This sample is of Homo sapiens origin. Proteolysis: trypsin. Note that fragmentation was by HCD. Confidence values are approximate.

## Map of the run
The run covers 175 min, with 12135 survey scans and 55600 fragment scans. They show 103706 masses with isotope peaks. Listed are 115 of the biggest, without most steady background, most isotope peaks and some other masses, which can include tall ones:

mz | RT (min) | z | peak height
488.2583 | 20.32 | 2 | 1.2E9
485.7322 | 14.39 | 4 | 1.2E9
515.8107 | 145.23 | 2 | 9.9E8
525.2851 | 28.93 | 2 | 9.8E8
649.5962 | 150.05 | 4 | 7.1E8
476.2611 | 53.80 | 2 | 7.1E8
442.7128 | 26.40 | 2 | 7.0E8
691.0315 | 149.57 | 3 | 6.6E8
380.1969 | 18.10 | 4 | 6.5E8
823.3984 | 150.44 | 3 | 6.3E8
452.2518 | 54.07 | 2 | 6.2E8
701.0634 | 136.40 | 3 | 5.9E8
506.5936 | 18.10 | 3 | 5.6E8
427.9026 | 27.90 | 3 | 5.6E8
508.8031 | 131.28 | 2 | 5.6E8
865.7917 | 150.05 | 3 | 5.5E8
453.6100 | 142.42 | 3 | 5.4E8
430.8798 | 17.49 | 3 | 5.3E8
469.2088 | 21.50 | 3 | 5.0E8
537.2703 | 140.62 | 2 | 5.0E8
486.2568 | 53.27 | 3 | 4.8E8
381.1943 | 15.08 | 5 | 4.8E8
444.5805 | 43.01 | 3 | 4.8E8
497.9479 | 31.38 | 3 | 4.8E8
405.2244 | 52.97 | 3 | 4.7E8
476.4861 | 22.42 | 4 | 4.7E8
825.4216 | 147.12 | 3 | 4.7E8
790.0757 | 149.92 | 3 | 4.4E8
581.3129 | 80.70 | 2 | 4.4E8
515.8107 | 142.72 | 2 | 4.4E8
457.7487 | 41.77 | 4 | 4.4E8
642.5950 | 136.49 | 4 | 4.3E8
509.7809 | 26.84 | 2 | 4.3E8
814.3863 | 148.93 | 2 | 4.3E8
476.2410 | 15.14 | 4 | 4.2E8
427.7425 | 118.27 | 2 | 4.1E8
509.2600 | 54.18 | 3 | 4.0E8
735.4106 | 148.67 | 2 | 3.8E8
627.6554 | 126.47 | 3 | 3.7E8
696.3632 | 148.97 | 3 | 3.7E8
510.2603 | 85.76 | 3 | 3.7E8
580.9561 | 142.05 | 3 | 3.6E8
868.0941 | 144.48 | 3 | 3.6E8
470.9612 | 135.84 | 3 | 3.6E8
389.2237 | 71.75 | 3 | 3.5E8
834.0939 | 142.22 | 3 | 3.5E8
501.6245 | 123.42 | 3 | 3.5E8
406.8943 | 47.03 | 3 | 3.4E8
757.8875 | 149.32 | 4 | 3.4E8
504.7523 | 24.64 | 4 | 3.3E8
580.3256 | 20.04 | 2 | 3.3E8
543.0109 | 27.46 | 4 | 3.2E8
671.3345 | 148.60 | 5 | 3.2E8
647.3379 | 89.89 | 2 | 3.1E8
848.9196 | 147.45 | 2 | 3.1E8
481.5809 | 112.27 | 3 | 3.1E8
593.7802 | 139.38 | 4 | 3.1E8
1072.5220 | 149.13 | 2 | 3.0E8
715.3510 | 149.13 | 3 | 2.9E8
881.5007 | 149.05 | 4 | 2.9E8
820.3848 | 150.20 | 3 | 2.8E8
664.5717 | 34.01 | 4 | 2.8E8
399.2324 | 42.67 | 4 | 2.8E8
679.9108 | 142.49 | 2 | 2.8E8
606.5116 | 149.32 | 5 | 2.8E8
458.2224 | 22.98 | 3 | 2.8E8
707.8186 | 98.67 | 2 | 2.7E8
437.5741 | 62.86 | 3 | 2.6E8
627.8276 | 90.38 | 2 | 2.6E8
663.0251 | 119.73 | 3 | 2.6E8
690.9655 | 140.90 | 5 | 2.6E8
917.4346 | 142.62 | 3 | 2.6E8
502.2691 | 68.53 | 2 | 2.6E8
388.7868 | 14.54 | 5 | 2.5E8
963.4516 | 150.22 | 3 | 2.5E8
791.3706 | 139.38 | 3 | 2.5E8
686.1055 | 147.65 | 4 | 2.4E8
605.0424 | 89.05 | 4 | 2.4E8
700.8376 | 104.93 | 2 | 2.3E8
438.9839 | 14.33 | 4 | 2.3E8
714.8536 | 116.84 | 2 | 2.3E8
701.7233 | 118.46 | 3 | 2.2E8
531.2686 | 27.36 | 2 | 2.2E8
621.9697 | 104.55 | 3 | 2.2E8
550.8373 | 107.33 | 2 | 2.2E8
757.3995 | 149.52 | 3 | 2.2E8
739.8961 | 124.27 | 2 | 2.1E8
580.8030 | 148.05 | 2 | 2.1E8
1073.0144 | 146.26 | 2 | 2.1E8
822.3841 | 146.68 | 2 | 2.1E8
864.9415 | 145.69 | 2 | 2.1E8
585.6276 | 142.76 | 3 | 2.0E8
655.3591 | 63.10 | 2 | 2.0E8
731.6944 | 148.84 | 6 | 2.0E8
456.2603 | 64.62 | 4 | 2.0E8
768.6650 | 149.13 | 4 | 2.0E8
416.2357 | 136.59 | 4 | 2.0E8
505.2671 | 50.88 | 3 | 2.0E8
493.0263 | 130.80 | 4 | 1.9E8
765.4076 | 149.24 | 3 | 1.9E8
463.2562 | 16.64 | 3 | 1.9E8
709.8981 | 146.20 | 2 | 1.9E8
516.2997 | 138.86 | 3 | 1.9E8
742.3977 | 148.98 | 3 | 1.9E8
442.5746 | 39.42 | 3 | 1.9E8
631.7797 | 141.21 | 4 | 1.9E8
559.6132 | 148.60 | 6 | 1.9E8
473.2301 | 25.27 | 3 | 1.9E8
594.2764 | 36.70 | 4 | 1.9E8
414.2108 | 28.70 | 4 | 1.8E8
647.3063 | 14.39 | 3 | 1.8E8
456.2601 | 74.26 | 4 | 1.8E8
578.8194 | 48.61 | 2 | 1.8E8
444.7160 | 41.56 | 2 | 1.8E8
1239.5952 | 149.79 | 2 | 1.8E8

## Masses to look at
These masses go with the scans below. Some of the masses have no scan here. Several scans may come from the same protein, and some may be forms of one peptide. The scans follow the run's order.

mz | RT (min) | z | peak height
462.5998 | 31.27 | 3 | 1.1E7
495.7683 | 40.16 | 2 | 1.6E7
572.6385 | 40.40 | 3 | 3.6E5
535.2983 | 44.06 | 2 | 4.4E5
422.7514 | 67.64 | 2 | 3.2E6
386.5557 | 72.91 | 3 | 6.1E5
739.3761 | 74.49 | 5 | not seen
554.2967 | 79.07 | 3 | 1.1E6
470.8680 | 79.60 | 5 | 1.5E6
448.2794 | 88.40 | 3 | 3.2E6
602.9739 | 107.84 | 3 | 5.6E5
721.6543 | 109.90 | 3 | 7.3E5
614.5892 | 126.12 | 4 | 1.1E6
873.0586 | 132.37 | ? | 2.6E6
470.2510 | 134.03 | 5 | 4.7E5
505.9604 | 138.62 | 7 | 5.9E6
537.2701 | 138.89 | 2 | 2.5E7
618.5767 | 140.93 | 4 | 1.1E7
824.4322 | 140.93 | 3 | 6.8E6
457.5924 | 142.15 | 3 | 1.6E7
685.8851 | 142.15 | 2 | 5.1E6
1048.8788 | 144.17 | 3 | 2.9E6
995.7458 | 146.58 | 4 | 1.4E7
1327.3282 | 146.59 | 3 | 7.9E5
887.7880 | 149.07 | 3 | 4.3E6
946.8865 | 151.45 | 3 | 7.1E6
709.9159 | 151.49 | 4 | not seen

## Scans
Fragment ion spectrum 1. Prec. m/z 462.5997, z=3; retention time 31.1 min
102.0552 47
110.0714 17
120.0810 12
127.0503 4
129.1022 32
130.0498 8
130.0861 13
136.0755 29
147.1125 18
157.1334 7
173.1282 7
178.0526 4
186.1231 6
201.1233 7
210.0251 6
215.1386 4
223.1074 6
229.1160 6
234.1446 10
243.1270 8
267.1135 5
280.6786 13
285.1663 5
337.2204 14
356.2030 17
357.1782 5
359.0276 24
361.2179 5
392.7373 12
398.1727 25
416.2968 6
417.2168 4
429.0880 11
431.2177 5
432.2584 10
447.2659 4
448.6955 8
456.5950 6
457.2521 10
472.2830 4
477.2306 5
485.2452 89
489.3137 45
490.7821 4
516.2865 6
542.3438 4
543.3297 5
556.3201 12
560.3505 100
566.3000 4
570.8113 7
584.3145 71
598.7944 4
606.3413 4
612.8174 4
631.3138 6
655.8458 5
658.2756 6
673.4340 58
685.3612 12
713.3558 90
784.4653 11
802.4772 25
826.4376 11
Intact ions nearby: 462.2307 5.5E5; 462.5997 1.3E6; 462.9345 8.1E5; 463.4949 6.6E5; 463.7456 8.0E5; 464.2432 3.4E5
Labelled peaks: 147.1125 y(1); 489.3137 y(4); 560.3505 y(5); 280.6786 y(5)^2; 673.4340 y(6); 337.2204 y(6)^2; 802.4772 y(7); 285.1663 b(2); 356.2030 b(3); 485.2452 b(4); 243.1270 b(4)^2; 584.3145 b(5); 713.3558 b(6); 357.1782 b(6)^2; 826.4376 b(7); 570.8113 b(10)^2; 129.1022 y(1)-H2O; 130.0861 y(1)-NH3; 472.2830 y(4)-NH3; 542.3438 y(5)-H2O; 784.4653 y(7)-H2O; 392.7373 y(7)-H2O^2; 606.3413 y(11)-H2O^2; 566.3000 b(5)-H2O; 457.2521 a(4); 556.3201 a(5); 685.3612 a(6); 456.5950 precursor-H2O^3; 201.1233 int. EV-CO; 229.1160 int. EV; 102.0552 imm. E
Peptide matches: {"RQAEVELASRVK": "99%"}

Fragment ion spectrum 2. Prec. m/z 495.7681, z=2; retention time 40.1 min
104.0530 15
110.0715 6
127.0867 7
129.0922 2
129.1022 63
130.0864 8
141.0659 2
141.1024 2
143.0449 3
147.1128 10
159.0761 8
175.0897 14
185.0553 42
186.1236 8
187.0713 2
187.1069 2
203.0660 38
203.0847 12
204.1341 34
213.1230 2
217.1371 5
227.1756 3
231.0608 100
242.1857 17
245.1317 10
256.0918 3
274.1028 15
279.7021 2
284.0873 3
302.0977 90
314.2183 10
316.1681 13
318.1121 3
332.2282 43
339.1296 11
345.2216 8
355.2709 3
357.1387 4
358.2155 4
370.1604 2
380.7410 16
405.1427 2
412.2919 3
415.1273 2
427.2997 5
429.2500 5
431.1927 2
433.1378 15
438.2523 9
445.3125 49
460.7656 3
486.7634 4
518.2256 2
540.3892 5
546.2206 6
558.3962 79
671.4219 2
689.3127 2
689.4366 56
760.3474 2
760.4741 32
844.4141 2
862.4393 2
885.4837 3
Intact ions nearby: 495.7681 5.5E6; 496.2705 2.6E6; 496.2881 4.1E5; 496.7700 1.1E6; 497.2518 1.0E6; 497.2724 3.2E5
Labelled peaks: 147.1128 y(1); 204.1341 y(2); 332.2282 y(3); 445.3125 y(4); 558.3962 y(5); 279.7021 y(5)^2; 689.4366 y(6); 345.2216 y(6)^2; 760.4741 y(7); 380.7410 y(7)^2; 438.2523 y(8)^2; 231.0608 b(2); 302.0977 b(3); 433.1378 b(4); 546.2206 b(5); 844.4141 b(8); 129.1022 y(1)-H2O; 130.0864 y(1)-NH3; 186.1236 y(2)-H2O; 187.1069 y(2)-NH3; 314.2183 y(3)-H2O; 427.2997 y(4)-H2O; 429.2500 y(8)-H2O^2; 284.0873 b(3)-H2O; 415.1273 b(4)-H2O; 203.0660 a(2); 274.1028 a(3); 405.1427 a(4); 518.2256 a(5); 486.7634 precursor-H2O^2; 159.0761 int. DA-CO; 175.0897 int. AM-CO; 187.0713 int. DA; 203.0847 int. AM; 217.1371 int. ML-CO; 227.1756 int. LL; 242.1857 int. LK; 245.1317 int. ML; 316.1681 int. AML; 318.1121 int. DAM; 355.2709 int. LLK; 358.2155 int. MLL; 412.2919 int. LLKG; 431.1927 int. DAML; 104.0530 imm. M
Peptide matches: {"DDAMLLKGK": "99%"}

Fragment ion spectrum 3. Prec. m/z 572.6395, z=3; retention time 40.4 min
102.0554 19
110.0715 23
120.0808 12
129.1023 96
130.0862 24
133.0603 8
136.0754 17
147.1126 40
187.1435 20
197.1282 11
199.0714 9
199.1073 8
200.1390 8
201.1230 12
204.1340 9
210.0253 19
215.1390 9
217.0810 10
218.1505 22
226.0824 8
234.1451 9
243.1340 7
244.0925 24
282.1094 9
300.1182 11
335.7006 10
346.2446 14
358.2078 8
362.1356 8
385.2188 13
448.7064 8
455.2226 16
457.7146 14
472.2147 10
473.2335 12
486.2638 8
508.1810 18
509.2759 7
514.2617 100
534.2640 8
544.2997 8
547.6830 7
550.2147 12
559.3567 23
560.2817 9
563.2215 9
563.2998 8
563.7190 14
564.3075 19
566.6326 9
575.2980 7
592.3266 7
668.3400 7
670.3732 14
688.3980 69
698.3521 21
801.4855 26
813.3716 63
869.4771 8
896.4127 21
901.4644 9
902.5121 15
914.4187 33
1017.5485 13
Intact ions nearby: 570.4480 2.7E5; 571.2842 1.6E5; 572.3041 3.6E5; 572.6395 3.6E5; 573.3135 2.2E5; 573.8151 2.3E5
Labelled peaks: none made
Peptide matches: unknown

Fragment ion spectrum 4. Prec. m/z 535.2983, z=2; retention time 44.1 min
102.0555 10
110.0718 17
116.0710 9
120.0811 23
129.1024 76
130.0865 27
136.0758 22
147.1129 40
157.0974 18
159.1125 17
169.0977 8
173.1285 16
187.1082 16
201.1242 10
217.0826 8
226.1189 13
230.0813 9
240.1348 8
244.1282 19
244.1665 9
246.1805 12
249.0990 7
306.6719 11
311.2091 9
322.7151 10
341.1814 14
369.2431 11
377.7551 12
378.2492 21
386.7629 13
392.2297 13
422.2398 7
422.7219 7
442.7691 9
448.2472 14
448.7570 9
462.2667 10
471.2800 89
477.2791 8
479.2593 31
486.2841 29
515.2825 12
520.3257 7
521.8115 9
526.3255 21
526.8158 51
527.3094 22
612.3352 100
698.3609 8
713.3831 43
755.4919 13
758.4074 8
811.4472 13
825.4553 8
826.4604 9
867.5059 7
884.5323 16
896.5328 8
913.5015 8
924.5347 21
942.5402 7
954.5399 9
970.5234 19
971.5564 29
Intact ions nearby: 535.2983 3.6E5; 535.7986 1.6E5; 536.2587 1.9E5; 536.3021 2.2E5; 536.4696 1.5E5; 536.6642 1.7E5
Labelled peaks: 147.1129 y(1); 244.1665 y(2); 515.2825 y(5); 612.3352 y(6); 306.6719 y(6)^2; 713.3831 y(7); 826.4604 y(8); 913.5015 y(9); 970.5234 y(10); 157.0974 b(2); 244.1282 b(3); 130.0865 y(1)-NH3; 448.2472 y(9)-H2O^2; 226.1189 b(3)-H2O; 129.1024 a(2)
Peptide matches: {"VGSLTPPSSPK": "99%"}

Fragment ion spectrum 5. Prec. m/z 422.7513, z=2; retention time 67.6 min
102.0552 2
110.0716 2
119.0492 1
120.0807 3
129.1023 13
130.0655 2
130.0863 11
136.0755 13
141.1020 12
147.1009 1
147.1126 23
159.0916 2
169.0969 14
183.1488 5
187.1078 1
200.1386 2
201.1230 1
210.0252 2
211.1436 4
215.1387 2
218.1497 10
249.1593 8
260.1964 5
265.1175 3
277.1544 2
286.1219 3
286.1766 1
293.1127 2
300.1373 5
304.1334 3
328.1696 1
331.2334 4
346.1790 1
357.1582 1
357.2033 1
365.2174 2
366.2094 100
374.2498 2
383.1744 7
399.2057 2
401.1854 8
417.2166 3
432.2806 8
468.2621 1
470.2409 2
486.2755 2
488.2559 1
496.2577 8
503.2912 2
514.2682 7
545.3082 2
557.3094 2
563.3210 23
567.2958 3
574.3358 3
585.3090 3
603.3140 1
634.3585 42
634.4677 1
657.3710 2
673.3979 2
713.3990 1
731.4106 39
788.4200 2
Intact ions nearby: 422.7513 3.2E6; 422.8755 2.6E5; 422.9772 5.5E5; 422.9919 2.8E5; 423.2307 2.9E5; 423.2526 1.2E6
Labelled peaks: 147.1126 y(1); 218.1497 y(2); 331.2334 y(3); 432.2806 y(4); 563.3210 y(5); 634.3585 y(6); 731.4106 y(7); 366.2094 y(7)^2; 211.1436 b(2); 514.2682 b(5); 129.1023 y(1)-H2O; 130.0863 y(1)-NH3; 200.1386 y(2)-H2O; 201.1230 y(2)-NH3; 545.3082 y(5)-H2O; 713.3990 y(7)-H2O; 357.2033 y(7)-H2O^2; 496.2577 b(5)-H2O; 183.1488 a(2); 486.2755 a(5); 141.1020 int. PA-CO; 169.0969 int. PA; 215.1387 int. TI; 286.1219 int. AMT-H2O; 286.1766 int. TIA; 300.1373 int. PAM; 304.1334 int. AMT; 328.1696 int. MTI-H2O; 346.1790 int. MTI; 401.1854 int. PAMT; 417.2166 int. AMTI; 585.3090 int. PAMTIA
Peptide matches: {"IPAMTIAK": "99%"}

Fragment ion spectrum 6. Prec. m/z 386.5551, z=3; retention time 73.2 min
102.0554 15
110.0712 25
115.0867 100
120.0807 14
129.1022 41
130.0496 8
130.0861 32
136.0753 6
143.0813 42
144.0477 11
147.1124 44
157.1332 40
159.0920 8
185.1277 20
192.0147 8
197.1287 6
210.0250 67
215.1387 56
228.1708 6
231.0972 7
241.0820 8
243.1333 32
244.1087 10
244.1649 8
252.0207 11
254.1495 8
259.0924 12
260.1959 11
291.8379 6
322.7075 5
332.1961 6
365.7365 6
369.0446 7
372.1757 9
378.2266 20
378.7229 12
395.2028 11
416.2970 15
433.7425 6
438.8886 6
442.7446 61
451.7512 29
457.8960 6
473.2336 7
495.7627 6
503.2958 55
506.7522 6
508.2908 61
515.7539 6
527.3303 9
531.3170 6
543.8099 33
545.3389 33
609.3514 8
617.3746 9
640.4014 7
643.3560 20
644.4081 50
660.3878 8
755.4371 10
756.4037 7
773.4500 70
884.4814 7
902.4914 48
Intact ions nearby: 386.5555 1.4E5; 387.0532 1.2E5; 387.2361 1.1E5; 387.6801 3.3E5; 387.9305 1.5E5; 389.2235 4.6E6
Labelled peaks: 147.1124 y(1); 260.1959 y(2); 416.2970 y(3); 545.3389 y(4); 644.4081 y(5); 322.7075 y(5)^2; 773.4500 y(6); 902.4914 y(7); 451.7512 y(7)^2; 508.2908 y(8)^2; 543.8099 y(9)^2; 143.0813 b(2); 129.1022 y(1)-H2O; 130.0861 y(1)-NH3; 527.3303 y(4)-H2O; 755.4371 y(6)-H2O; 378.2266 y(6)-H2O^2; 884.4814 y(7)-H2O; 442.7446 y(7)-H2O^2; 115.0867 a(2); 228.1708 a(3); 157.1332 int. AL-CO; 185.1277 int. AL; 215.1387 int. LE-CO; 231.0972 int. EE-CO; 241.0820 int. EE-H2O; 243.1333 int. LE; 259.0924 int. EE; 372.1757 int. LEE; 102.0554 imm. E
Peptide matches: {"AALEEVERLK": "99%"}

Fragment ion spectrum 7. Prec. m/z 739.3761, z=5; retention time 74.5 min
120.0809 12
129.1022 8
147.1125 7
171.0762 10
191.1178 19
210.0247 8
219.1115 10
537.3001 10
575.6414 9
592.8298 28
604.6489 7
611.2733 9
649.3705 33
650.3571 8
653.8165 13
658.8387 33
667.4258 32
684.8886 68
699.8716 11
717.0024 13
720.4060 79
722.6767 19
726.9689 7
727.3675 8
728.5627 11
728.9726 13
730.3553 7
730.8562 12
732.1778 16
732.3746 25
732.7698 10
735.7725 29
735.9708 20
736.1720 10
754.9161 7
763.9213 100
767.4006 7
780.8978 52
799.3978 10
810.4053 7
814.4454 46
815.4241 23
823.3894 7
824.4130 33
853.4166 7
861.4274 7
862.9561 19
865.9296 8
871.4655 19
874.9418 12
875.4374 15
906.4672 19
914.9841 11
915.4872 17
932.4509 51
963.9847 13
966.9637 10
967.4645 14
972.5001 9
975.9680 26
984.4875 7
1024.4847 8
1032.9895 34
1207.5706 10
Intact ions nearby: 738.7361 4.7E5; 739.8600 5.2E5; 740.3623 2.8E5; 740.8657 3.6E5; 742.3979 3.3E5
Labelled peaks: 147.1125 y(1); 592.8298 y(10)^2; 649.3705 y(11)^2; 684.8886 y(12)^2; 720.4060 y(13)^2; 763.9213 y(14)^2; 814.4454 y(15)^2; 871.4655 y(16)^2; 914.9841 y(17)^2; 972.5001 y(18)^2; 219.1115 b(2); 875.4374 b(8); 658.8387 b(12)^2; 780.8978 b(14)^2; 824.4130 b(15)^2; 874.9418 b(16)^2; 932.4509 b(17)^2; 975.9680 b(18)^2; 1032.9895 b(19)^2; 722.6767 b(20)^3; 129.1022 y(1)-H2O; 754.9161 y(14)-H2O^2; 862.9561 y(16)-NH3^2; 906.4672 y(17)-NH3^2; 963.9847 y(18)-NH3^2; 865.9296 b(16)-H2O^2; 966.9637 b(18)-H2O^2; 1024.4847 b(19)-NH3^2; 191.1178 a(2); 735.7725 precursor-NH3^5; 120.0809 imm. F; 735.9708 precursor-NH3^5+i; 736.1720 precursor-NH3^5+2i; 915.4872 y(17)^2+i; 967.4645 b(18)-H2O^2+i
Peptide matches: {"AFTSSQRPRPTSPFSTDSNTSAALSQSQRPRPTK selected as M+1": "90%"}

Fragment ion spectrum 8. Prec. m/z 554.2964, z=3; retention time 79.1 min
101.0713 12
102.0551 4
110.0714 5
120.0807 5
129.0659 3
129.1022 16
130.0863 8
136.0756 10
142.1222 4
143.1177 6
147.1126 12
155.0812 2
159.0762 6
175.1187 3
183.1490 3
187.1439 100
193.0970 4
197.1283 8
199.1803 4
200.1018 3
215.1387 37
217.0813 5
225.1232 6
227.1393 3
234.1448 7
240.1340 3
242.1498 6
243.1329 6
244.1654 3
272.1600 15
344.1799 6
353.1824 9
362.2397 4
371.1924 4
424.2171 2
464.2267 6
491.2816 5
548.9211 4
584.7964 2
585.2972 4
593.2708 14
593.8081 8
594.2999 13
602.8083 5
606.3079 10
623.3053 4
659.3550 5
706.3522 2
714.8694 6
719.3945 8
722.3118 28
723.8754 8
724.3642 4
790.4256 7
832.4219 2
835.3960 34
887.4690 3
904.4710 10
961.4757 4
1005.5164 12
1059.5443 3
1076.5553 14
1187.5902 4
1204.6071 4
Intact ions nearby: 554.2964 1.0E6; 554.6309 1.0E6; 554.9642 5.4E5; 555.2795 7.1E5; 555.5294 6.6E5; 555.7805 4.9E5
Labelled peaks: 147.1126 y(1); 234.1448 y(2); 362.2397 y(3); 491.2816 y(4); 606.3079 y(5); 719.3945 y(6); 790.4256 y(7); 904.4710 y(8); 1005.5164 y(9); 1076.5553 y(10); 1204.6071 y(11); 602.8083 y(11)^2; 659.3550 y(12)^2; 723.8754 y(13)^2; 215.1387 b(2); 344.1799 b(3); 129.1022 y(1)-H2O; 130.0863 y(1)-NH3; 1187.5902 y(11)-NH3; 593.8081 y(11)-H2O^2; 594.2999 y(11)-NH3^2; 714.8694 y(13)-H2O^2; 197.1283 b(2)-H2O; 187.1439 a(2); 200.1018 int. QA; 225.1232 int. IE-H2O; 242.1498 int. IQ; 243.1329 int. IE; 353.1824 int. EIQ-H2O; 371.1924 int. EIQ; 101.0713 imm. Q; 102.0551 imm. E
Peptide matches: {"TIEIQATNALDEKSK": "99%"}

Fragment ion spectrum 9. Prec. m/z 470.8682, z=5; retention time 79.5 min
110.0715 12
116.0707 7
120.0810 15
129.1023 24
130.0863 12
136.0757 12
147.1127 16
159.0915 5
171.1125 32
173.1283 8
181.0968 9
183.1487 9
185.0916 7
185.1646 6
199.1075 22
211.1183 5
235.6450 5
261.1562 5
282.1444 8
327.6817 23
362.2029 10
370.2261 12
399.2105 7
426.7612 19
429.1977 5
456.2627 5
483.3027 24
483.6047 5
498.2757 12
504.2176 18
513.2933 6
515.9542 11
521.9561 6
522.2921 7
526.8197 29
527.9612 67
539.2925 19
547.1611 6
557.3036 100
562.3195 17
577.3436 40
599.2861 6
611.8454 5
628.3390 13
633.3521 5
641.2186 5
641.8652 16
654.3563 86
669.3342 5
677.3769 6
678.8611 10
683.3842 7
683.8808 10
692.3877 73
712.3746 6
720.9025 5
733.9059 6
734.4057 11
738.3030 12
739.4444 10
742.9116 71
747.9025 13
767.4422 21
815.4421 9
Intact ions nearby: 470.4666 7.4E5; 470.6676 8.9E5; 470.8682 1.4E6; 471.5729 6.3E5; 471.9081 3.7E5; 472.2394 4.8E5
Labelled peaks: 147.1127 y(1); 426.7612 y(7)^2; 483.3027 y(8)^2; 526.8197 y(9)^2; 577.3436 y(10)^2; 641.8652 y(11)^2; 692.3877 y(12)^2; 742.9116 y(13)^2; 527.9612 y(14)^3; 557.3036 b(5); 654.3563 b(6); 327.6817 b(6)^2; 767.4422 b(7); 129.1023 y(1)-H2O; 130.0863 y(1)-NH3; 633.3521 y(11)-NH3^2; 683.3842 y(12)-H2O^2; 683.8808 y(12)-NH3^2; 733.9059 y(13)-H2O^2; 734.4057 y(13)-NH3^2; 211.1183 b(2)-NH3; 539.2925 b(5)-H2O; 739.4444 a(7); 171.1125 int. PT-CO; 181.0968 int. PT-H2O; 199.1075 int. PT; 429.1977 int. PTTE
Peptide matches: {"ARLTDPIPTTETSIAPRQRPK selected as M+2": "99%"}

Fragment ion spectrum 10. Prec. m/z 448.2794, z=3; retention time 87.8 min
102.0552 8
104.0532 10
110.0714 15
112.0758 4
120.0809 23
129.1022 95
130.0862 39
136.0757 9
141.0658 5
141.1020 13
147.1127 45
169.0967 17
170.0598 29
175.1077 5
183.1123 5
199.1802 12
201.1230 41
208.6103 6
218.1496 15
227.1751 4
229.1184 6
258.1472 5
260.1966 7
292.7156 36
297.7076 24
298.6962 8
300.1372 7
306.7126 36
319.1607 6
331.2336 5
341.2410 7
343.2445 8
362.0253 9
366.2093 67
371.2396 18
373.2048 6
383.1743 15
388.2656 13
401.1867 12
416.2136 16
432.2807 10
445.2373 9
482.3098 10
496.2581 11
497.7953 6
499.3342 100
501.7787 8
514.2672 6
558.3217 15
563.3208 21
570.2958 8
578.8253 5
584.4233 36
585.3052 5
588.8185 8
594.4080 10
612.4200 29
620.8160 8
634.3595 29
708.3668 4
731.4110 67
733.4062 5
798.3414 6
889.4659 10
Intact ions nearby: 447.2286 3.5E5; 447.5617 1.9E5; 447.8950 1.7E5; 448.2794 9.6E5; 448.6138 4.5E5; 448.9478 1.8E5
Relative to scan 5, the neutral mass is about 498.33 Da heavier. The peaks in common include that scan's y(1), y(2), y(3), y(4), y(5), y(6), y(7) and y(7)^2.
Labelled peaks: 147.1127 y(1); 218.1496 y(2); 331.2336 y(3); 432.2807 y(4); 563.3208 y(5); 634.3595 y(6); 731.4110 y(7); 366.2093 y(7)^2; 371.2396 b(3); 499.3342 b(4); 612.4200 b(5); 306.7126 b(5)^2; 129.1022 y(1)-H2O; 130.0862 y(1)-NH3; 201.1230 y(2)-NH3; 482.3098 b(4)-NH3; 594.4080 b(5)-H2O; 297.7076 b(5)-H2O^2; 497.7953 b(9)-H2O^2; 343.2445 a(3); 584.4233 a(5); 141.1020 int. PA-CO; 169.0967 int. PA; 300.1372 int. PAM; 401.1867 int. PAMT; 514.2672 int. PAMTI; 585.3052 int. PAMTIA; 104.0532 imm. M
Peptide matches: {"RTLKIPAMTIAK": "99%"}

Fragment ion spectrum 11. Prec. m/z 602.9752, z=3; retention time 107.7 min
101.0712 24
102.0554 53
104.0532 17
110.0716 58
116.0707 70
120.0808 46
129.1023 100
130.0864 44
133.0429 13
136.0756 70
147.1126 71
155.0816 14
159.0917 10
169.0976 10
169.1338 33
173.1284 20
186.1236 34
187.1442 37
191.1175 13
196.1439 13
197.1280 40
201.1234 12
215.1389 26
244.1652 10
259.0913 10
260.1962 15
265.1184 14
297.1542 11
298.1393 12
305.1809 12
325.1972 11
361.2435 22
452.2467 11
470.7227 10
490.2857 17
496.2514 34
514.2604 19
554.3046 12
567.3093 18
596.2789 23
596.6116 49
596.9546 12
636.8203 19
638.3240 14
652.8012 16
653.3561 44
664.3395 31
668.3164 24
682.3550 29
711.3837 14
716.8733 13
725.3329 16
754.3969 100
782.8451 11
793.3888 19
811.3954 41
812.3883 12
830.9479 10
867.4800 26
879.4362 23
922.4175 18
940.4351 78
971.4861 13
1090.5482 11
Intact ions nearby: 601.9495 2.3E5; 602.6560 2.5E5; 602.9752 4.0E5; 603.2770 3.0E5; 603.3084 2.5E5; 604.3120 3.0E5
Labelled peaks: 147.1126 y(1); 260.1962 y(2); 361.2435 y(3); 490.2857 y(4); 754.3969 y(6); 867.4800 y(7); 259.0913 b(2); 514.2604 b(4); 682.3550 b(6); 811.3954 b(7); 940.4351 b(8); 470.7227 b(8)^2; 129.1023 y(1)-H2O; 130.0864 y(1)-NH3; 638.3240 y(11)-H2O^2; 496.2514 b(4)-H2O; 297.1542 b(5)-H2O^2; 664.3395 b(6)-H2O; 793.3888 b(7)-H2O; 922.4175 b(8)-H2O; 102.0554 a(1); 169.0976 int. PA; 169.1338 int. VP-CO; 187.1442 int. IT-CO; 197.1280 int. VP; 215.1389 int. IT; 265.1184 int. TY; 298.1393 int. PAE; 136.0756 imm. Y
Peptide matches: {"EERVPAEEITYETLK": "99%"}

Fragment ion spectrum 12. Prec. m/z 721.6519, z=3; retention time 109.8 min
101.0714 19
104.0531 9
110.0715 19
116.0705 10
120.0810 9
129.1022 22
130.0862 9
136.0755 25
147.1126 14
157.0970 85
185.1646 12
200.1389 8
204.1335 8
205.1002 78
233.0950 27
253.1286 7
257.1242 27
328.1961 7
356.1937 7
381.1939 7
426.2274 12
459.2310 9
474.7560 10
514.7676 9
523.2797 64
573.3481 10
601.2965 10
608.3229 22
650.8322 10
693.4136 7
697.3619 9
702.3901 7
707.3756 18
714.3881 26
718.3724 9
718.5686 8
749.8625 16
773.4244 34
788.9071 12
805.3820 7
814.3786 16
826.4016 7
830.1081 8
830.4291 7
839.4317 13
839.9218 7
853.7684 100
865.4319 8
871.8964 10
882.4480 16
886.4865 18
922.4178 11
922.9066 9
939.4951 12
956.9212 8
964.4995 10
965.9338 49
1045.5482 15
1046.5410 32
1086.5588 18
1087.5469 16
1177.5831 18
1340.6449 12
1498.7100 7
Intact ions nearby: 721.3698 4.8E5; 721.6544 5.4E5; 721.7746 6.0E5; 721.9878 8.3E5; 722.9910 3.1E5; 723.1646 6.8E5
Labelled peaks: 147.1126 y(1); 204.1335 y(2); 573.3481 y(5); 702.3901 y(6); 773.4244 y(7); 1046.5410 y(9); 1177.5831 y(10); 1340.6449 y(11); 1498.7100 y(13); 749.8625 y(13)^2; 814.3786 y(14)^2; 871.8964 y(15)^2; 922.4178 y(16)^2; 965.9338 y(17)^2; 233.0950 b(2); 129.1022 y(1)-H2O; 130.0862 y(1)-NH3; 514.7676 y(9)-H2O^2; 805.3820 y(14)-H2O^2; 956.9212 y(17)-H2O^2; 205.1002 a(2); 104.0531 imm. M; 136.0755 imm. Y
Peptide matches: {"TMSTDEGTYMC[Carbamidomethyl]IAENRVGK": "99%"}

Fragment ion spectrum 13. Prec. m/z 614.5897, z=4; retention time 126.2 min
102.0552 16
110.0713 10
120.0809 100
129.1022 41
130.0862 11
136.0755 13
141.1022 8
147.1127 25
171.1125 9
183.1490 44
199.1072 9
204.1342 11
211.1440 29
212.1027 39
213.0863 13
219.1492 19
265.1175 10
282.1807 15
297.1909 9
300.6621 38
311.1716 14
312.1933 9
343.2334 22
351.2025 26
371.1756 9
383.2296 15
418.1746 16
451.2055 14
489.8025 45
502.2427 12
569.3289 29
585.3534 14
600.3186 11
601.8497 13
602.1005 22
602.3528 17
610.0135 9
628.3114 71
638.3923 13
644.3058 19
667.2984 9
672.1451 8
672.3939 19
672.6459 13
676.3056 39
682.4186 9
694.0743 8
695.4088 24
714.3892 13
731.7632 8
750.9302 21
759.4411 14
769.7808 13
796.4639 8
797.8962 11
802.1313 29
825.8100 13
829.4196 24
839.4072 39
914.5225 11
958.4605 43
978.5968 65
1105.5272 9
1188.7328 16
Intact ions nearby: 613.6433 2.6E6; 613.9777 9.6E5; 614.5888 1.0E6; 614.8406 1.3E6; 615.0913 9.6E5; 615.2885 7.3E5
Labelled peaks: 147.1127 y(1); 343.2334 y(3); 569.3289 y(5); 682.4186 y(6); 978.5968 y(9); 489.8025 y(9)^2; 1188.7328 y(11); 638.3923 y(12)^2; 695.4088 y(13)^2; 759.4411 y(14)^2; 914.5225 y(17)^2; 610.0135 y(17)^3; 418.1746 b(3); 628.3114 b(5); 839.4072 b(7); 129.1022 y(1)-H2O; 130.0862 y(1)-NH3; 750.9302 y(14)-NH3^2; 600.3186 a(5); 282.1807 int. IPA; 297.1909 int. PAK; 311.1716 int. PNV; 371.1756 int. C[Carbamidomethyl]PI; 102.0552 imm. E
Peptide matches: {"KEC[Carbamidomethyl]PIPNVQNSPIPAKLPEPVK": "99%"}

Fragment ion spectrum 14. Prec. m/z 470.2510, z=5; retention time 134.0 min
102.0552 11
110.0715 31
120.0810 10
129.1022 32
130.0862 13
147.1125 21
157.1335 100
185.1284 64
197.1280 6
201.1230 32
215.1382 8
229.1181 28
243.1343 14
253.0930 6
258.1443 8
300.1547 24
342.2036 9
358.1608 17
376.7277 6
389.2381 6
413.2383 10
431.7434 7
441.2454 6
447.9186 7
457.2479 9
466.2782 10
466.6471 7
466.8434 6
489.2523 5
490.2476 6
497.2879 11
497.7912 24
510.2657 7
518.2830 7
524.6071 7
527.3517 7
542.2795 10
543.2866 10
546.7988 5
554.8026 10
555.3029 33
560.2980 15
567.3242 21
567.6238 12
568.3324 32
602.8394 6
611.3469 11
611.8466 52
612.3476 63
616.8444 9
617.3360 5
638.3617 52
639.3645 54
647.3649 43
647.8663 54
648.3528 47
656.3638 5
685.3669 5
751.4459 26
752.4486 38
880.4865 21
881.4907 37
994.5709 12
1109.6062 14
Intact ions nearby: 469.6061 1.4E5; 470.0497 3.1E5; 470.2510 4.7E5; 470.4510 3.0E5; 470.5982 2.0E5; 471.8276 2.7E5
Labelled peaks: 147.1125 y(1); 389.2381 y(3); 518.2830 y(4); 489.2523 y(8)^2; 253.0930 b(2); 431.7434 b(7)^2; 560.2980 b(9)^2; 616.8444 b(10)^2; 685.3669 b(11)^2; 457.2479 b(11)^3; 524.6071 b(13)^3; 567.6238 b(14)^3; 129.1022 y(1)-H2O; 130.0862 y(1)-NH3; 258.1443 y(2)-H2O; 466.6471 precursor-NH3^5; 102.0552 imm. E; 110.0715 imm. H; 466.8434 precursor-NH3^5+i
Peptide matches: {"HDLLRVQEQLHMAEKELEK selected as M+1": "90%"}

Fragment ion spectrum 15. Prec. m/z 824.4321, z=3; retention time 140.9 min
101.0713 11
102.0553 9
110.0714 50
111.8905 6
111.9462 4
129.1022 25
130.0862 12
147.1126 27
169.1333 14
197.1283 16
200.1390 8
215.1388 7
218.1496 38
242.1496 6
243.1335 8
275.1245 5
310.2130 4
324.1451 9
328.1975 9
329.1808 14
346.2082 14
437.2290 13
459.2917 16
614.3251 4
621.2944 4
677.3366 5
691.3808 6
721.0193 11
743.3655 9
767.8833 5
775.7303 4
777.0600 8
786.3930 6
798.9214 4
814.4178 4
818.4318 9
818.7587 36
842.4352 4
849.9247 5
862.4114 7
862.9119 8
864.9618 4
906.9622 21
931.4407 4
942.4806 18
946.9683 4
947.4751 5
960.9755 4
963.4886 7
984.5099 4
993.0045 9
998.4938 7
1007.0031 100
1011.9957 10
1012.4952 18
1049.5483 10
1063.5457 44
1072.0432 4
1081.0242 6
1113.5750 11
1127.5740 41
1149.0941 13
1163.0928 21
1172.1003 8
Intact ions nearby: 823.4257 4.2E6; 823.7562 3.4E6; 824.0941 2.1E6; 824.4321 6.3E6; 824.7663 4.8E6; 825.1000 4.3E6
Labelled peaks: 147.1126 y(1); 218.1496 y(2); 346.2082 y(3); 459.2917 y(4); 864.9618 y(15)^2; 614.3251 b(5); 743.3655 b(6); 984.5099 b(8); 691.3808 b(11)^2; 798.9214 b(13)^2; 842.4352 b(14)^2; 906.9622 b(15)^2; 942.4806 b(16)^2; 1007.0031 b(17)^2; 1063.5457 b(18)^2; 1127.5740 b(19)^2; 1163.0928 b(20)^2; 129.1022 y(1)-H2O; 130.0862 y(1)-NH3; 200.1390 y(2)-H2O; 328.1975 y(3)-H2O; 329.1808 y(3)-NH3; 1149.0941 y(20)-H2O^2; 998.4938 b(17)-NH3^2; 818.4318 precursor-H2O^3; 818.7587 precursor-NH3^3; 215.1388 int. EL-CO; 242.1496 int. IQ; 243.1335 int. EL; 101.0713 imm. Q; 102.0553 imm. E
Peptide matches: {"RSIQEELQQLRQSSEAEIQAK": "99%"}

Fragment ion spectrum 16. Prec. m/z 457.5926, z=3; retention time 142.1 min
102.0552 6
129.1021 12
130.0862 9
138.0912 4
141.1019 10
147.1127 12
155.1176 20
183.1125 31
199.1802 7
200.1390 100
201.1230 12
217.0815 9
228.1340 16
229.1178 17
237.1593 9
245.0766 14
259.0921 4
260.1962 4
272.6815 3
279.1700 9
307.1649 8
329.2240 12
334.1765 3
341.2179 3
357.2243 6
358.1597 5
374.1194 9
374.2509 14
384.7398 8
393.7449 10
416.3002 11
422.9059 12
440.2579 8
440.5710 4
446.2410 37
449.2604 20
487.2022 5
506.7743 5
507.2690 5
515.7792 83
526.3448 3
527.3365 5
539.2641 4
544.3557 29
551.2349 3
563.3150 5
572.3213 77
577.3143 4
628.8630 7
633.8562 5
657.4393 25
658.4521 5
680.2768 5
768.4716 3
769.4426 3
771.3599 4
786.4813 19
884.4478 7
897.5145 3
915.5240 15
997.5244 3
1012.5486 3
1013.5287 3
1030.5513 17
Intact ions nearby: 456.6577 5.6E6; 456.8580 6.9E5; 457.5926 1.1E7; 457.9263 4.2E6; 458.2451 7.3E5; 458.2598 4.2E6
Labelled peaks: 147.1127 y(1); 260.1962 y(2); 416.3002 y(3); 544.3557 y(4); 272.6815 y(4)^2; 657.4393 y(5); 329.2240 y(5)^2; 786.4813 y(6); 393.7449 y(6)^2; 915.5240 y(7); 1030.5513 y(8); 515.7792 y(8)^2; 572.3213 y(9)^2; 628.8630 y(10)^2; 228.1340 b(2); 341.2179 b(3); 129.1021 y(1)-H2O; 130.0862 y(1)-NH3; 526.3448 y(4)-H2O; 768.4716 y(6)-H2O; 384.7398 y(6)-H2O^2; 897.5145 y(7)-H2O; 449.2604 y(7)-H2O^2; 1012.5486 y(8)-H2O; 1013.5287 y(8)-NH3; 506.7743 y(8)-H2O^2; 507.2690 y(8)-NH3^2; 563.3150 y(9)-H2O^2; 200.1390 a(2); 201.1230 int. LD-CO; 217.0815 int. DE-CO; 229.1178 int. LD; 245.0766 int. DE; 259.0921 int. EE; 358.1597 int. LDE; 374.1194 int. DEE; 487.2022 int. LDEE; 102.0552 imm. E
Peptide matches: {"NLLDEELQRLK": "99%"}

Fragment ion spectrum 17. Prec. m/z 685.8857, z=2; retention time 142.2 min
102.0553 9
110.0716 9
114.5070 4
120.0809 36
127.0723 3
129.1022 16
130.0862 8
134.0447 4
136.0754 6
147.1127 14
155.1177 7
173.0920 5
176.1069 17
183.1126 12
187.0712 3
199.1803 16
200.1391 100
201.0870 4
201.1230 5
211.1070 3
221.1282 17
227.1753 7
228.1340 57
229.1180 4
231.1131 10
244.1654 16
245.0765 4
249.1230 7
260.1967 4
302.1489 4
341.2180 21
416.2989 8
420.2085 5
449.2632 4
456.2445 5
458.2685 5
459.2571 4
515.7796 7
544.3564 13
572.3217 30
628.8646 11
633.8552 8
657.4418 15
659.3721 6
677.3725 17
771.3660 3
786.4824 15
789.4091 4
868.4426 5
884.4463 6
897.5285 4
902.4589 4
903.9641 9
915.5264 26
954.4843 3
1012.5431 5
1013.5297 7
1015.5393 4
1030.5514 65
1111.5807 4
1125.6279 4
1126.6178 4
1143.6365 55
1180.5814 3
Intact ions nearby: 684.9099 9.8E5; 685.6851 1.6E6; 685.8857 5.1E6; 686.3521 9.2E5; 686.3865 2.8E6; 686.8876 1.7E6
Same neutral mass as scan 16, at another charge and at about the same time. Shared peaks include that scan's y(4), y(5), y(6), y(7), y(8), y(8)^2, y(9)^2 and y(10)^2.
Labelled peaks: 147.1127 y(1); 260.1967 y(2); 416.2989 y(3); 544.3564 y(4); 657.4418 y(5); 786.4824 y(6); 915.5264 y(7); 458.2685 y(7)^2; 1030.5514 y(8); 515.7796 y(8)^2; 1143.6365 y(9); 572.3217 y(9)^2; 628.8646 y(10)^2; 228.1340 b(2); 341.2180 b(3); 456.2445 b(4); 1111.5807 b(9); 129.1022 y(1)-H2O; 130.0862 y(1)-NH3; 449.2632 y(7)-H2O^2; 1012.5431 y(8)-H2O; 1013.5297 y(8)-NH3; 1125.6279 y(9)-H2O; 1126.6178 y(9)-NH3; 211.1070 b(2)-NH3; 200.1391 a(2); 677.3725 precursor-NH3^2; 199.1803 int. LL-CO; 201.1230 int. LD-CO; 227.1753 int. LL; 229.1180 int. LD; 245.0765 int. DE; 102.0553 imm. E
Peptide matches: {"NLLDEELQRLK": "99%"}

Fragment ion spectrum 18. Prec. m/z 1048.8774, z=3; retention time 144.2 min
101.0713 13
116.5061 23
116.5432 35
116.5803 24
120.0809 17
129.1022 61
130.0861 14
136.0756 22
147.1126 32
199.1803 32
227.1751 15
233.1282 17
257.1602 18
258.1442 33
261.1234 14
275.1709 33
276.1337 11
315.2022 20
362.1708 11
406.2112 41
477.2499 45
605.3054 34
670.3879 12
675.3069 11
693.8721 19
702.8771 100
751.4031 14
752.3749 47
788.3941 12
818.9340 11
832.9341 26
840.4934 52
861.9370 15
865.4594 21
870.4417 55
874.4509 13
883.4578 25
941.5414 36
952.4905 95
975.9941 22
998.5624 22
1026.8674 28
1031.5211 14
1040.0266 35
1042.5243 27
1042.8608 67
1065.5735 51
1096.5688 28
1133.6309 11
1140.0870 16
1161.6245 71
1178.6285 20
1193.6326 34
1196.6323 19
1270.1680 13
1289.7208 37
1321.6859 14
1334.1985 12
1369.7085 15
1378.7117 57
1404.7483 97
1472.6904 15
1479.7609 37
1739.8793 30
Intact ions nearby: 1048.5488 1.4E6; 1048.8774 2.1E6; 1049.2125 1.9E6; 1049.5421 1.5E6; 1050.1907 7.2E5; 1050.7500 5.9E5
Labelled peaks: 147.1126 y(1); 275.1709 y(2); 406.2112 y(3); 477.2499 y(4); 605.3054 y(5); 752.3749 y(6); 865.4594 y(7); 952.4905 y(8); 1065.5735 y(9); 1193.6326 y(10); 1321.6859 y(11); 1378.7117 y(12); 1479.7609 y(13); 1739.8793 y(15); 870.4417 y(15)^2; 227.1751 b(2); 670.3879 b(6); 840.4934 b(8); 941.5414 b(9); 998.5624 b(10); 1161.6245 b(11); 1289.7208 b(12); 1404.7483 b(13); 702.8771 b(13)^2; 751.4031 b(14)^2; 832.9341 b(15)^2; 883.4578 b(16)^2; 975.9941 b(18)^2; 1040.0266 b(19)^2; 1096.5688 b(20)^2; 1140.0870 b(21)^2; 1196.6323 b(22)^2; 1270.1680 b(23)^2; 1334.1985 b(24)^2; 1369.7085 b(25)^2; 129.1022 y(1)-H2O; 130.0861 y(1)-NH3; 257.1602 y(2)-H2O; 258.1442 y(2)-NH3; 693.8721 b(13)-H2O^2; 874.4509 b(16)-H2O^2; 1031.5211 b(19)-NH3^2; 199.1803 a(2); 1133.6309 a(11); 1042.8608 precursor-NH3^3; 233.1282 int. PY-CO; 261.1234 int. PY; 276.1337 int. FQ; 362.1708 int. PYT; 675.3069 int. PYTGQQ; 101.0713 imm. Q; 120.0809 imm. F; 136.0756 imm. Y
Peptide matches: {"LLSAERAVTGYKDPYTGQQISLFQAMQK selected as M+1": "99%"}

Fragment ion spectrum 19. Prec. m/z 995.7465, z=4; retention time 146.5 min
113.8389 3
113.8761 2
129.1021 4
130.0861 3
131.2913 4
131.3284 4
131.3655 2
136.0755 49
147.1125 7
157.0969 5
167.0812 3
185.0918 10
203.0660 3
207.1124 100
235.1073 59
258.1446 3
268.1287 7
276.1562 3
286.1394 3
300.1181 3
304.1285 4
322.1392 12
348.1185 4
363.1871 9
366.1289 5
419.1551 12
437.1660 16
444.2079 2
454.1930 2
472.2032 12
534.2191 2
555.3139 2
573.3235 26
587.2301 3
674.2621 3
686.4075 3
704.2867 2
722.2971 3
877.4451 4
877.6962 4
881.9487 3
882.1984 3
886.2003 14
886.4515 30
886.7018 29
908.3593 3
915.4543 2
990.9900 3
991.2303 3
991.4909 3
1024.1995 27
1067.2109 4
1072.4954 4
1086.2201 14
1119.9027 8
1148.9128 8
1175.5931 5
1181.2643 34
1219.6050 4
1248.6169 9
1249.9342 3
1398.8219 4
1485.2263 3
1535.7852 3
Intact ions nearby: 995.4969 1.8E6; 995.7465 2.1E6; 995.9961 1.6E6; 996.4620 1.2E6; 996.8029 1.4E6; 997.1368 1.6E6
Labelled peaks: 147.1125 y(1); 276.1562 y(2); 363.1871 y(3); 573.3235 y(5); 686.4075 y(6); 1398.8219 y(13); 1535.7852 y(27)^2; 1024.1995 y(27)^3; 1067.2109 y(28)^3; 1086.2201 y(29)^3; 1119.9027 y(30)^3; 1148.9128 y(31)^3; 1181.2643 y(32)^3; 1219.6050 y(33)^3; 1248.6169 y(34)^3; 235.1073 b(2); 322.1392 b(3); 437.1660 b(4); 534.2191 b(5); 722.2971 b(7); 908.3593 b(9); 129.1021 y(1)-H2O; 130.0861 y(1)-NH3; 258.1446 y(2)-H2O; 555.3139 y(5)-H2O; 304.1285 b(3)-H2O; 419.1551 b(4)-H2O; 704.2867 b(7)-H2O; 207.1124 a(2); 990.9900 precursor-NH3^4; 157.0969 int. PS-CO; 167.0812 int. PS-H2O; 185.0918 int. PS; 203.0660 int. SD; 268.1287 int. PST-H2O; 286.1394 int. PST; 300.1181 int. SDP; 348.1185 int. YSD-H2O; 366.1289 int. YSD; 472.2032 int. PSTGE; 136.0755 imm. Y
Peptide matches: {"AYSDPSTGEPATYGELQQRC[Carbamidomethyl]RPDQLTGLSLLPLSEK selected as M+2": "90%"}

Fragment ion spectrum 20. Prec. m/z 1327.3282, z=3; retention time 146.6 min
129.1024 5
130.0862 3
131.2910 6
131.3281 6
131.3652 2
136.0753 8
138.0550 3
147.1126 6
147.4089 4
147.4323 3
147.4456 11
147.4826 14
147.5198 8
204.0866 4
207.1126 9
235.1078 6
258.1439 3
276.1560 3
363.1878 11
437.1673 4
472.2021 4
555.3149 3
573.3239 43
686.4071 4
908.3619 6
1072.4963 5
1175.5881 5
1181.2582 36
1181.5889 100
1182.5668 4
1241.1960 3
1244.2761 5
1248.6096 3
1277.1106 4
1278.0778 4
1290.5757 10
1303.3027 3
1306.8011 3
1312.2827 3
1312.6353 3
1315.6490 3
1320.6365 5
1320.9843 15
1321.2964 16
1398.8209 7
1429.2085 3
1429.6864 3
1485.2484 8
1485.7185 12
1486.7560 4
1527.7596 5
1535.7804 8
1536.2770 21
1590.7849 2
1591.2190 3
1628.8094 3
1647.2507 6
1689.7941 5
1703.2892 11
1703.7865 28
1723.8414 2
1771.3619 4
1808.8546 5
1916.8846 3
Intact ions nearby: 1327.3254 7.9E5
Labelled peaks: 147.1126 y(1); 276.1560 y(2); 363.1878 y(3); 573.3239 y(5); 686.4071 y(6); 1398.8209 y(13); 235.1078 b(2); 437.1673 b(4); 908.3619 b(9); 1290.5757 b(23)^2; 129.1024 y(1)-H2O; 130.0862 y(1)-NH3; 258.1439 y(2)-H2O; 555.3149 y(5)-H2O; 207.1126 a(2); 1320.9843 precursor-NH3^3; 472.2021 int. PSTGE; 136.0753 imm. Y
Peptide matches: {"AYSDPSTGEPATYGELQQRC[Carbamidomethyl]RPDQLTGLSLLPLSEK selected as M+2": "85%"}

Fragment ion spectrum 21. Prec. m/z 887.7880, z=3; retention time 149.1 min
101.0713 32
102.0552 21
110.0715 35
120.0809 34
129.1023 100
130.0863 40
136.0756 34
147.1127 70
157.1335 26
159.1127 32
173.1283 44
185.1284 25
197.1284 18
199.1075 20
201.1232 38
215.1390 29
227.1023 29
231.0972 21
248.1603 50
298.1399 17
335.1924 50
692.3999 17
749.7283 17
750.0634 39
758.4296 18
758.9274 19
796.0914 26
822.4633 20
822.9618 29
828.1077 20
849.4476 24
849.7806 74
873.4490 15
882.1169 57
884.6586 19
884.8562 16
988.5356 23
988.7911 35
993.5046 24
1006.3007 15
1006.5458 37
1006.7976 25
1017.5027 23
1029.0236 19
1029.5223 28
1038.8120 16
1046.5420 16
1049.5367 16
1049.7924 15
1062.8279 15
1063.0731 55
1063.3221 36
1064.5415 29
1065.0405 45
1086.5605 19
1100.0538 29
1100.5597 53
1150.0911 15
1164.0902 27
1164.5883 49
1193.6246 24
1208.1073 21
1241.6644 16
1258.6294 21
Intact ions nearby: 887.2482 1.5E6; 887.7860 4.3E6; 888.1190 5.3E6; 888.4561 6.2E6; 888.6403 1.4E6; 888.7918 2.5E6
Labelled peaks: 147.1127 y(1); 248.1603 y(2); 335.1924 y(3); 758.4296 y(15)^2; 849.4476 y(24)^3; 993.5046 b(18)^2; 1029.0236 b(19)^2; 1064.5415 b(20)^2; 1100.0538 b(21)^2; 1164.0902 b(22)^2; 129.1023 y(1)-H2O; 130.0863 y(1)-NH3; 882.1169 precursor-NH3^3; 101.0713 imm. Q; 102.0552 imm. E; 758.9274 y(15)^2+i; 1029.5223 b(19)^2+i; 1065.0405 b(20)^2+i; 1100.5597 b(21)^2+i; 1164.5883 b(22)^2+i
Peptide matches: {"DALDRSMVEEGTGLRLLEAAAQSTK": "90%"}

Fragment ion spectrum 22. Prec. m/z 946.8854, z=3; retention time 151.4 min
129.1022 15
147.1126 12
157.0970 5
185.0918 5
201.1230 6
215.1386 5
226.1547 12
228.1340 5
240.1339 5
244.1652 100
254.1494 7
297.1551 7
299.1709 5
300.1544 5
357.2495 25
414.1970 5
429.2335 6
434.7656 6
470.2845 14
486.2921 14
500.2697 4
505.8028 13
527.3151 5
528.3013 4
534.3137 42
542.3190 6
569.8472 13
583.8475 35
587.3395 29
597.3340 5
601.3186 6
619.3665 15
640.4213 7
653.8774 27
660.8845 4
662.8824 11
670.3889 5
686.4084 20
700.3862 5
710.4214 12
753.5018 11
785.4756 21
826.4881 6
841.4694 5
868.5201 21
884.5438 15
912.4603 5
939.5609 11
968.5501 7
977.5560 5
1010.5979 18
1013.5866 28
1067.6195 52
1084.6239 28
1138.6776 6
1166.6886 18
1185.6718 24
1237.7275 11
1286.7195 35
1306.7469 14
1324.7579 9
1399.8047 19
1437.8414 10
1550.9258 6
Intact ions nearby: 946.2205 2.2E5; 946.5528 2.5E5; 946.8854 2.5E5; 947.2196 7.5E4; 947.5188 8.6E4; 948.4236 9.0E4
Labelled peaks: 147.1126 y(1); 244.1652 y(2); 357.2495 y(3); 486.2921 y(4); 587.3395 y(5); 686.4084 y(6); 785.4756 y(7); 884.5438 y(8); 1013.5866 y(9); 1084.6239 y(10); 1185.6718 y(11); 1286.7195 y(12); 1399.8047 y(13); 753.5018 b(7); 868.5201 b(8); 434.7656 b(8)^2; 939.5609 b(9); 470.2845 b(9)^2; 1010.5979 b(10); 505.8028 b(10)^2; 1067.6195 b(11); 534.3137 b(11)^2; 1166.6886 b(12); 583.8475 b(12)^2; 1237.7275 b(13); 619.3665 b(13)^2; 1324.7579 b(14); 662.8824 b(14)^2; 1437.8414 b(15); 1550.9258 b(16); 826.4881 b(17)^2; 129.1022 y(1)-H2O; 226.1547 y(2)-H2O; 1306.7469 b(14)-H2O; 653.8774 b(14)-H2O^2; 710.4214 b(15)-H2O^2; 157.0970 int. GV; 201.1230 int. SL; 215.1386 int. LT; 228.1340 int. AGV; 299.1709 int. AAGV; 300.1544 int. LDA; 429.2335 int. VVTE
Peptide matches: {"VVRTALLDAAGVASLLTTAEVVVTEIPK selected as M+2": "99%"}

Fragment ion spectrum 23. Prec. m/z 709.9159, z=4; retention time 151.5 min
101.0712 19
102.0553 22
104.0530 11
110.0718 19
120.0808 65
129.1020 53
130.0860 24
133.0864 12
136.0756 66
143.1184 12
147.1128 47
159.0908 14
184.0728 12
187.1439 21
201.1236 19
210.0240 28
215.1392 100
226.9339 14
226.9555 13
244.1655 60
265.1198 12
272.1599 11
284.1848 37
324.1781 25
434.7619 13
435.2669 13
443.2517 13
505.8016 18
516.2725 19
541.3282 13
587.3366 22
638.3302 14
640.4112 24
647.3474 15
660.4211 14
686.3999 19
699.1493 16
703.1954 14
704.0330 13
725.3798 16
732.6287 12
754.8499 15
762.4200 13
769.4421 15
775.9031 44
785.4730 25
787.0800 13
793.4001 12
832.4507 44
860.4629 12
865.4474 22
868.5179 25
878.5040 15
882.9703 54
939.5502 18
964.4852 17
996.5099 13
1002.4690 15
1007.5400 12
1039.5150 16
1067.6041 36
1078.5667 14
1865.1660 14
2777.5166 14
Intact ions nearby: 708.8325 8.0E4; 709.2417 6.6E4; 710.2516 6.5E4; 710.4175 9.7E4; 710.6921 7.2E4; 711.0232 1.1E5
Labelled peaks: 147.1128 y(1); 244.1655 y(2); 587.3366 y(5); 686.3999 y(6); 785.4730 y(7); 640.4112 b(6); 868.5179 b(8); 434.7619 b(8)^2; 939.5502 b(9); 505.8016 b(10)^2; 1067.6041 b(11); 129.1020 y(1)-H2O; 130.0860 y(1)-NH3; 272.1599 int. ASL; 102.0553 imm. E; 435.2669 b(8)^2+i
Peptide matches: {"VVRTALLDAAGVASLLTTAEVVVTEIPK": "90%"}

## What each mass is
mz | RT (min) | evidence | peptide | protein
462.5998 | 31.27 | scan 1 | RQAEVELASRVK | PLEC
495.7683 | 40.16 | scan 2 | DDAMLLKGK | HSPD1
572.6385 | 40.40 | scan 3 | no label | -
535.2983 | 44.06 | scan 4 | VGSLTPPSSPK | AAK1
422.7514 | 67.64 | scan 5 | IPAMTIAK | HSPD1
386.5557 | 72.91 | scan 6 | AALEEVERLK | PLEC
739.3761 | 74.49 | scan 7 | AFTSSQRPRPTSPFSTDSNTSAALSQSQRPRPTK selected as M+1 | ROBO2
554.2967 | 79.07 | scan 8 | TIEIQATNALDEKSK | LZTFL1
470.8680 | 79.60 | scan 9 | ARLTDPIPTTETSIAPRQRPK selected as M+2 | AAK1
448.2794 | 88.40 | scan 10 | RTLKIPAMTIAK | HSPD1
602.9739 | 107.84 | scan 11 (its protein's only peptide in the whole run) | EERVPAEEITYETLK | EFR3B (rests on one peptide)
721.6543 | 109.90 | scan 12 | TMSTDEGTYMC[Carbamidomethyl]IAENRVGK | ROBO2
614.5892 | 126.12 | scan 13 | KEC[Carbamidomethyl]PIPNVQNSPIPAKLPEPVK | AAK1
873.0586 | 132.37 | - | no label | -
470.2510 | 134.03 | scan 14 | HDLLRVQEQLHMAEKELEK selected as M+1 | LZTFL1
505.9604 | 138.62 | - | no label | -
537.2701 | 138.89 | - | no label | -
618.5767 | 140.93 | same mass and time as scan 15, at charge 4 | RSIQEELQQLRQSSEAEIQAK | PLEC
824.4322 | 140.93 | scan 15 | RSIQEELQQLRQSSEAEIQAK | PLEC
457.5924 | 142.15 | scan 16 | NLLDEELQRLK | PLEC
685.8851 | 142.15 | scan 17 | NLLDEELQRLK | PLEC
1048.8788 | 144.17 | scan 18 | LLSAERAVTGYKDPYTGQQISLFQAMQK selected as M+1 | PLEC
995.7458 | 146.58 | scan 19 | AYSDPSTGEPATYGELQQRC[Carbamidomethyl]RPDQLTGLSLLPLSEK selected as M+2 | PLEC
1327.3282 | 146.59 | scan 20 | AYSDPSTGEPATYGELQQRC[Carbamidomethyl]RPDQLTGLSLLPLSEK selected as M+2 | PLEC
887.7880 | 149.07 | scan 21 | DALDRSMVEEGTGLRLLEAAAQSTK | PLEC
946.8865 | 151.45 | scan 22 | VVRTALLDAAGVASLLTTAEVVVTEIPK selected as M+2 | HSPD1
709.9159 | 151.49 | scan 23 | VVRTALLDAAGVASLLTTAEVVVTEIPK | HSPD1

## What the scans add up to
- Scans 1, 6, 15, 16, 17, 18, 19, 20 and 21: 7 peptides of Plectin (PLEC, Q15149). These scans cover residues 1553-1573, 1648-1659, 2143-2152, 2340-2350, 2904-2931, 3317-3352 and 4585-4609 of its 4684 residues.
- Scans 2, 5, 10, 22 and 23: 4 peptides of 60 kDa heat shock protein, mitochondrial (HSPD1, P10809). These scans cover residues 353-361, 470-481 and 524-551 of its 573 residues.
- Scans 4, 9 and 13: 3 peptides of AP2-associated protein kinase 1 (AAK1, Q2M2I8). These scans cover residues 317-338, 351-371 and 616-626 of its 961 residues.
- Scans 7 and 12: 2 peptides of Roundabout homolog 2 (ROBO2, Q9HCK4). These scans cover residues 283-301 and 1256-1289 of its 1378 residues.
- Scans 8 and 14: 2 peptides of Leucine zipper transcription factor-like protein 1 (LZTFL1, Q9NQ48). These scans cover residues 170-184 and 245-263 of its 299 residues.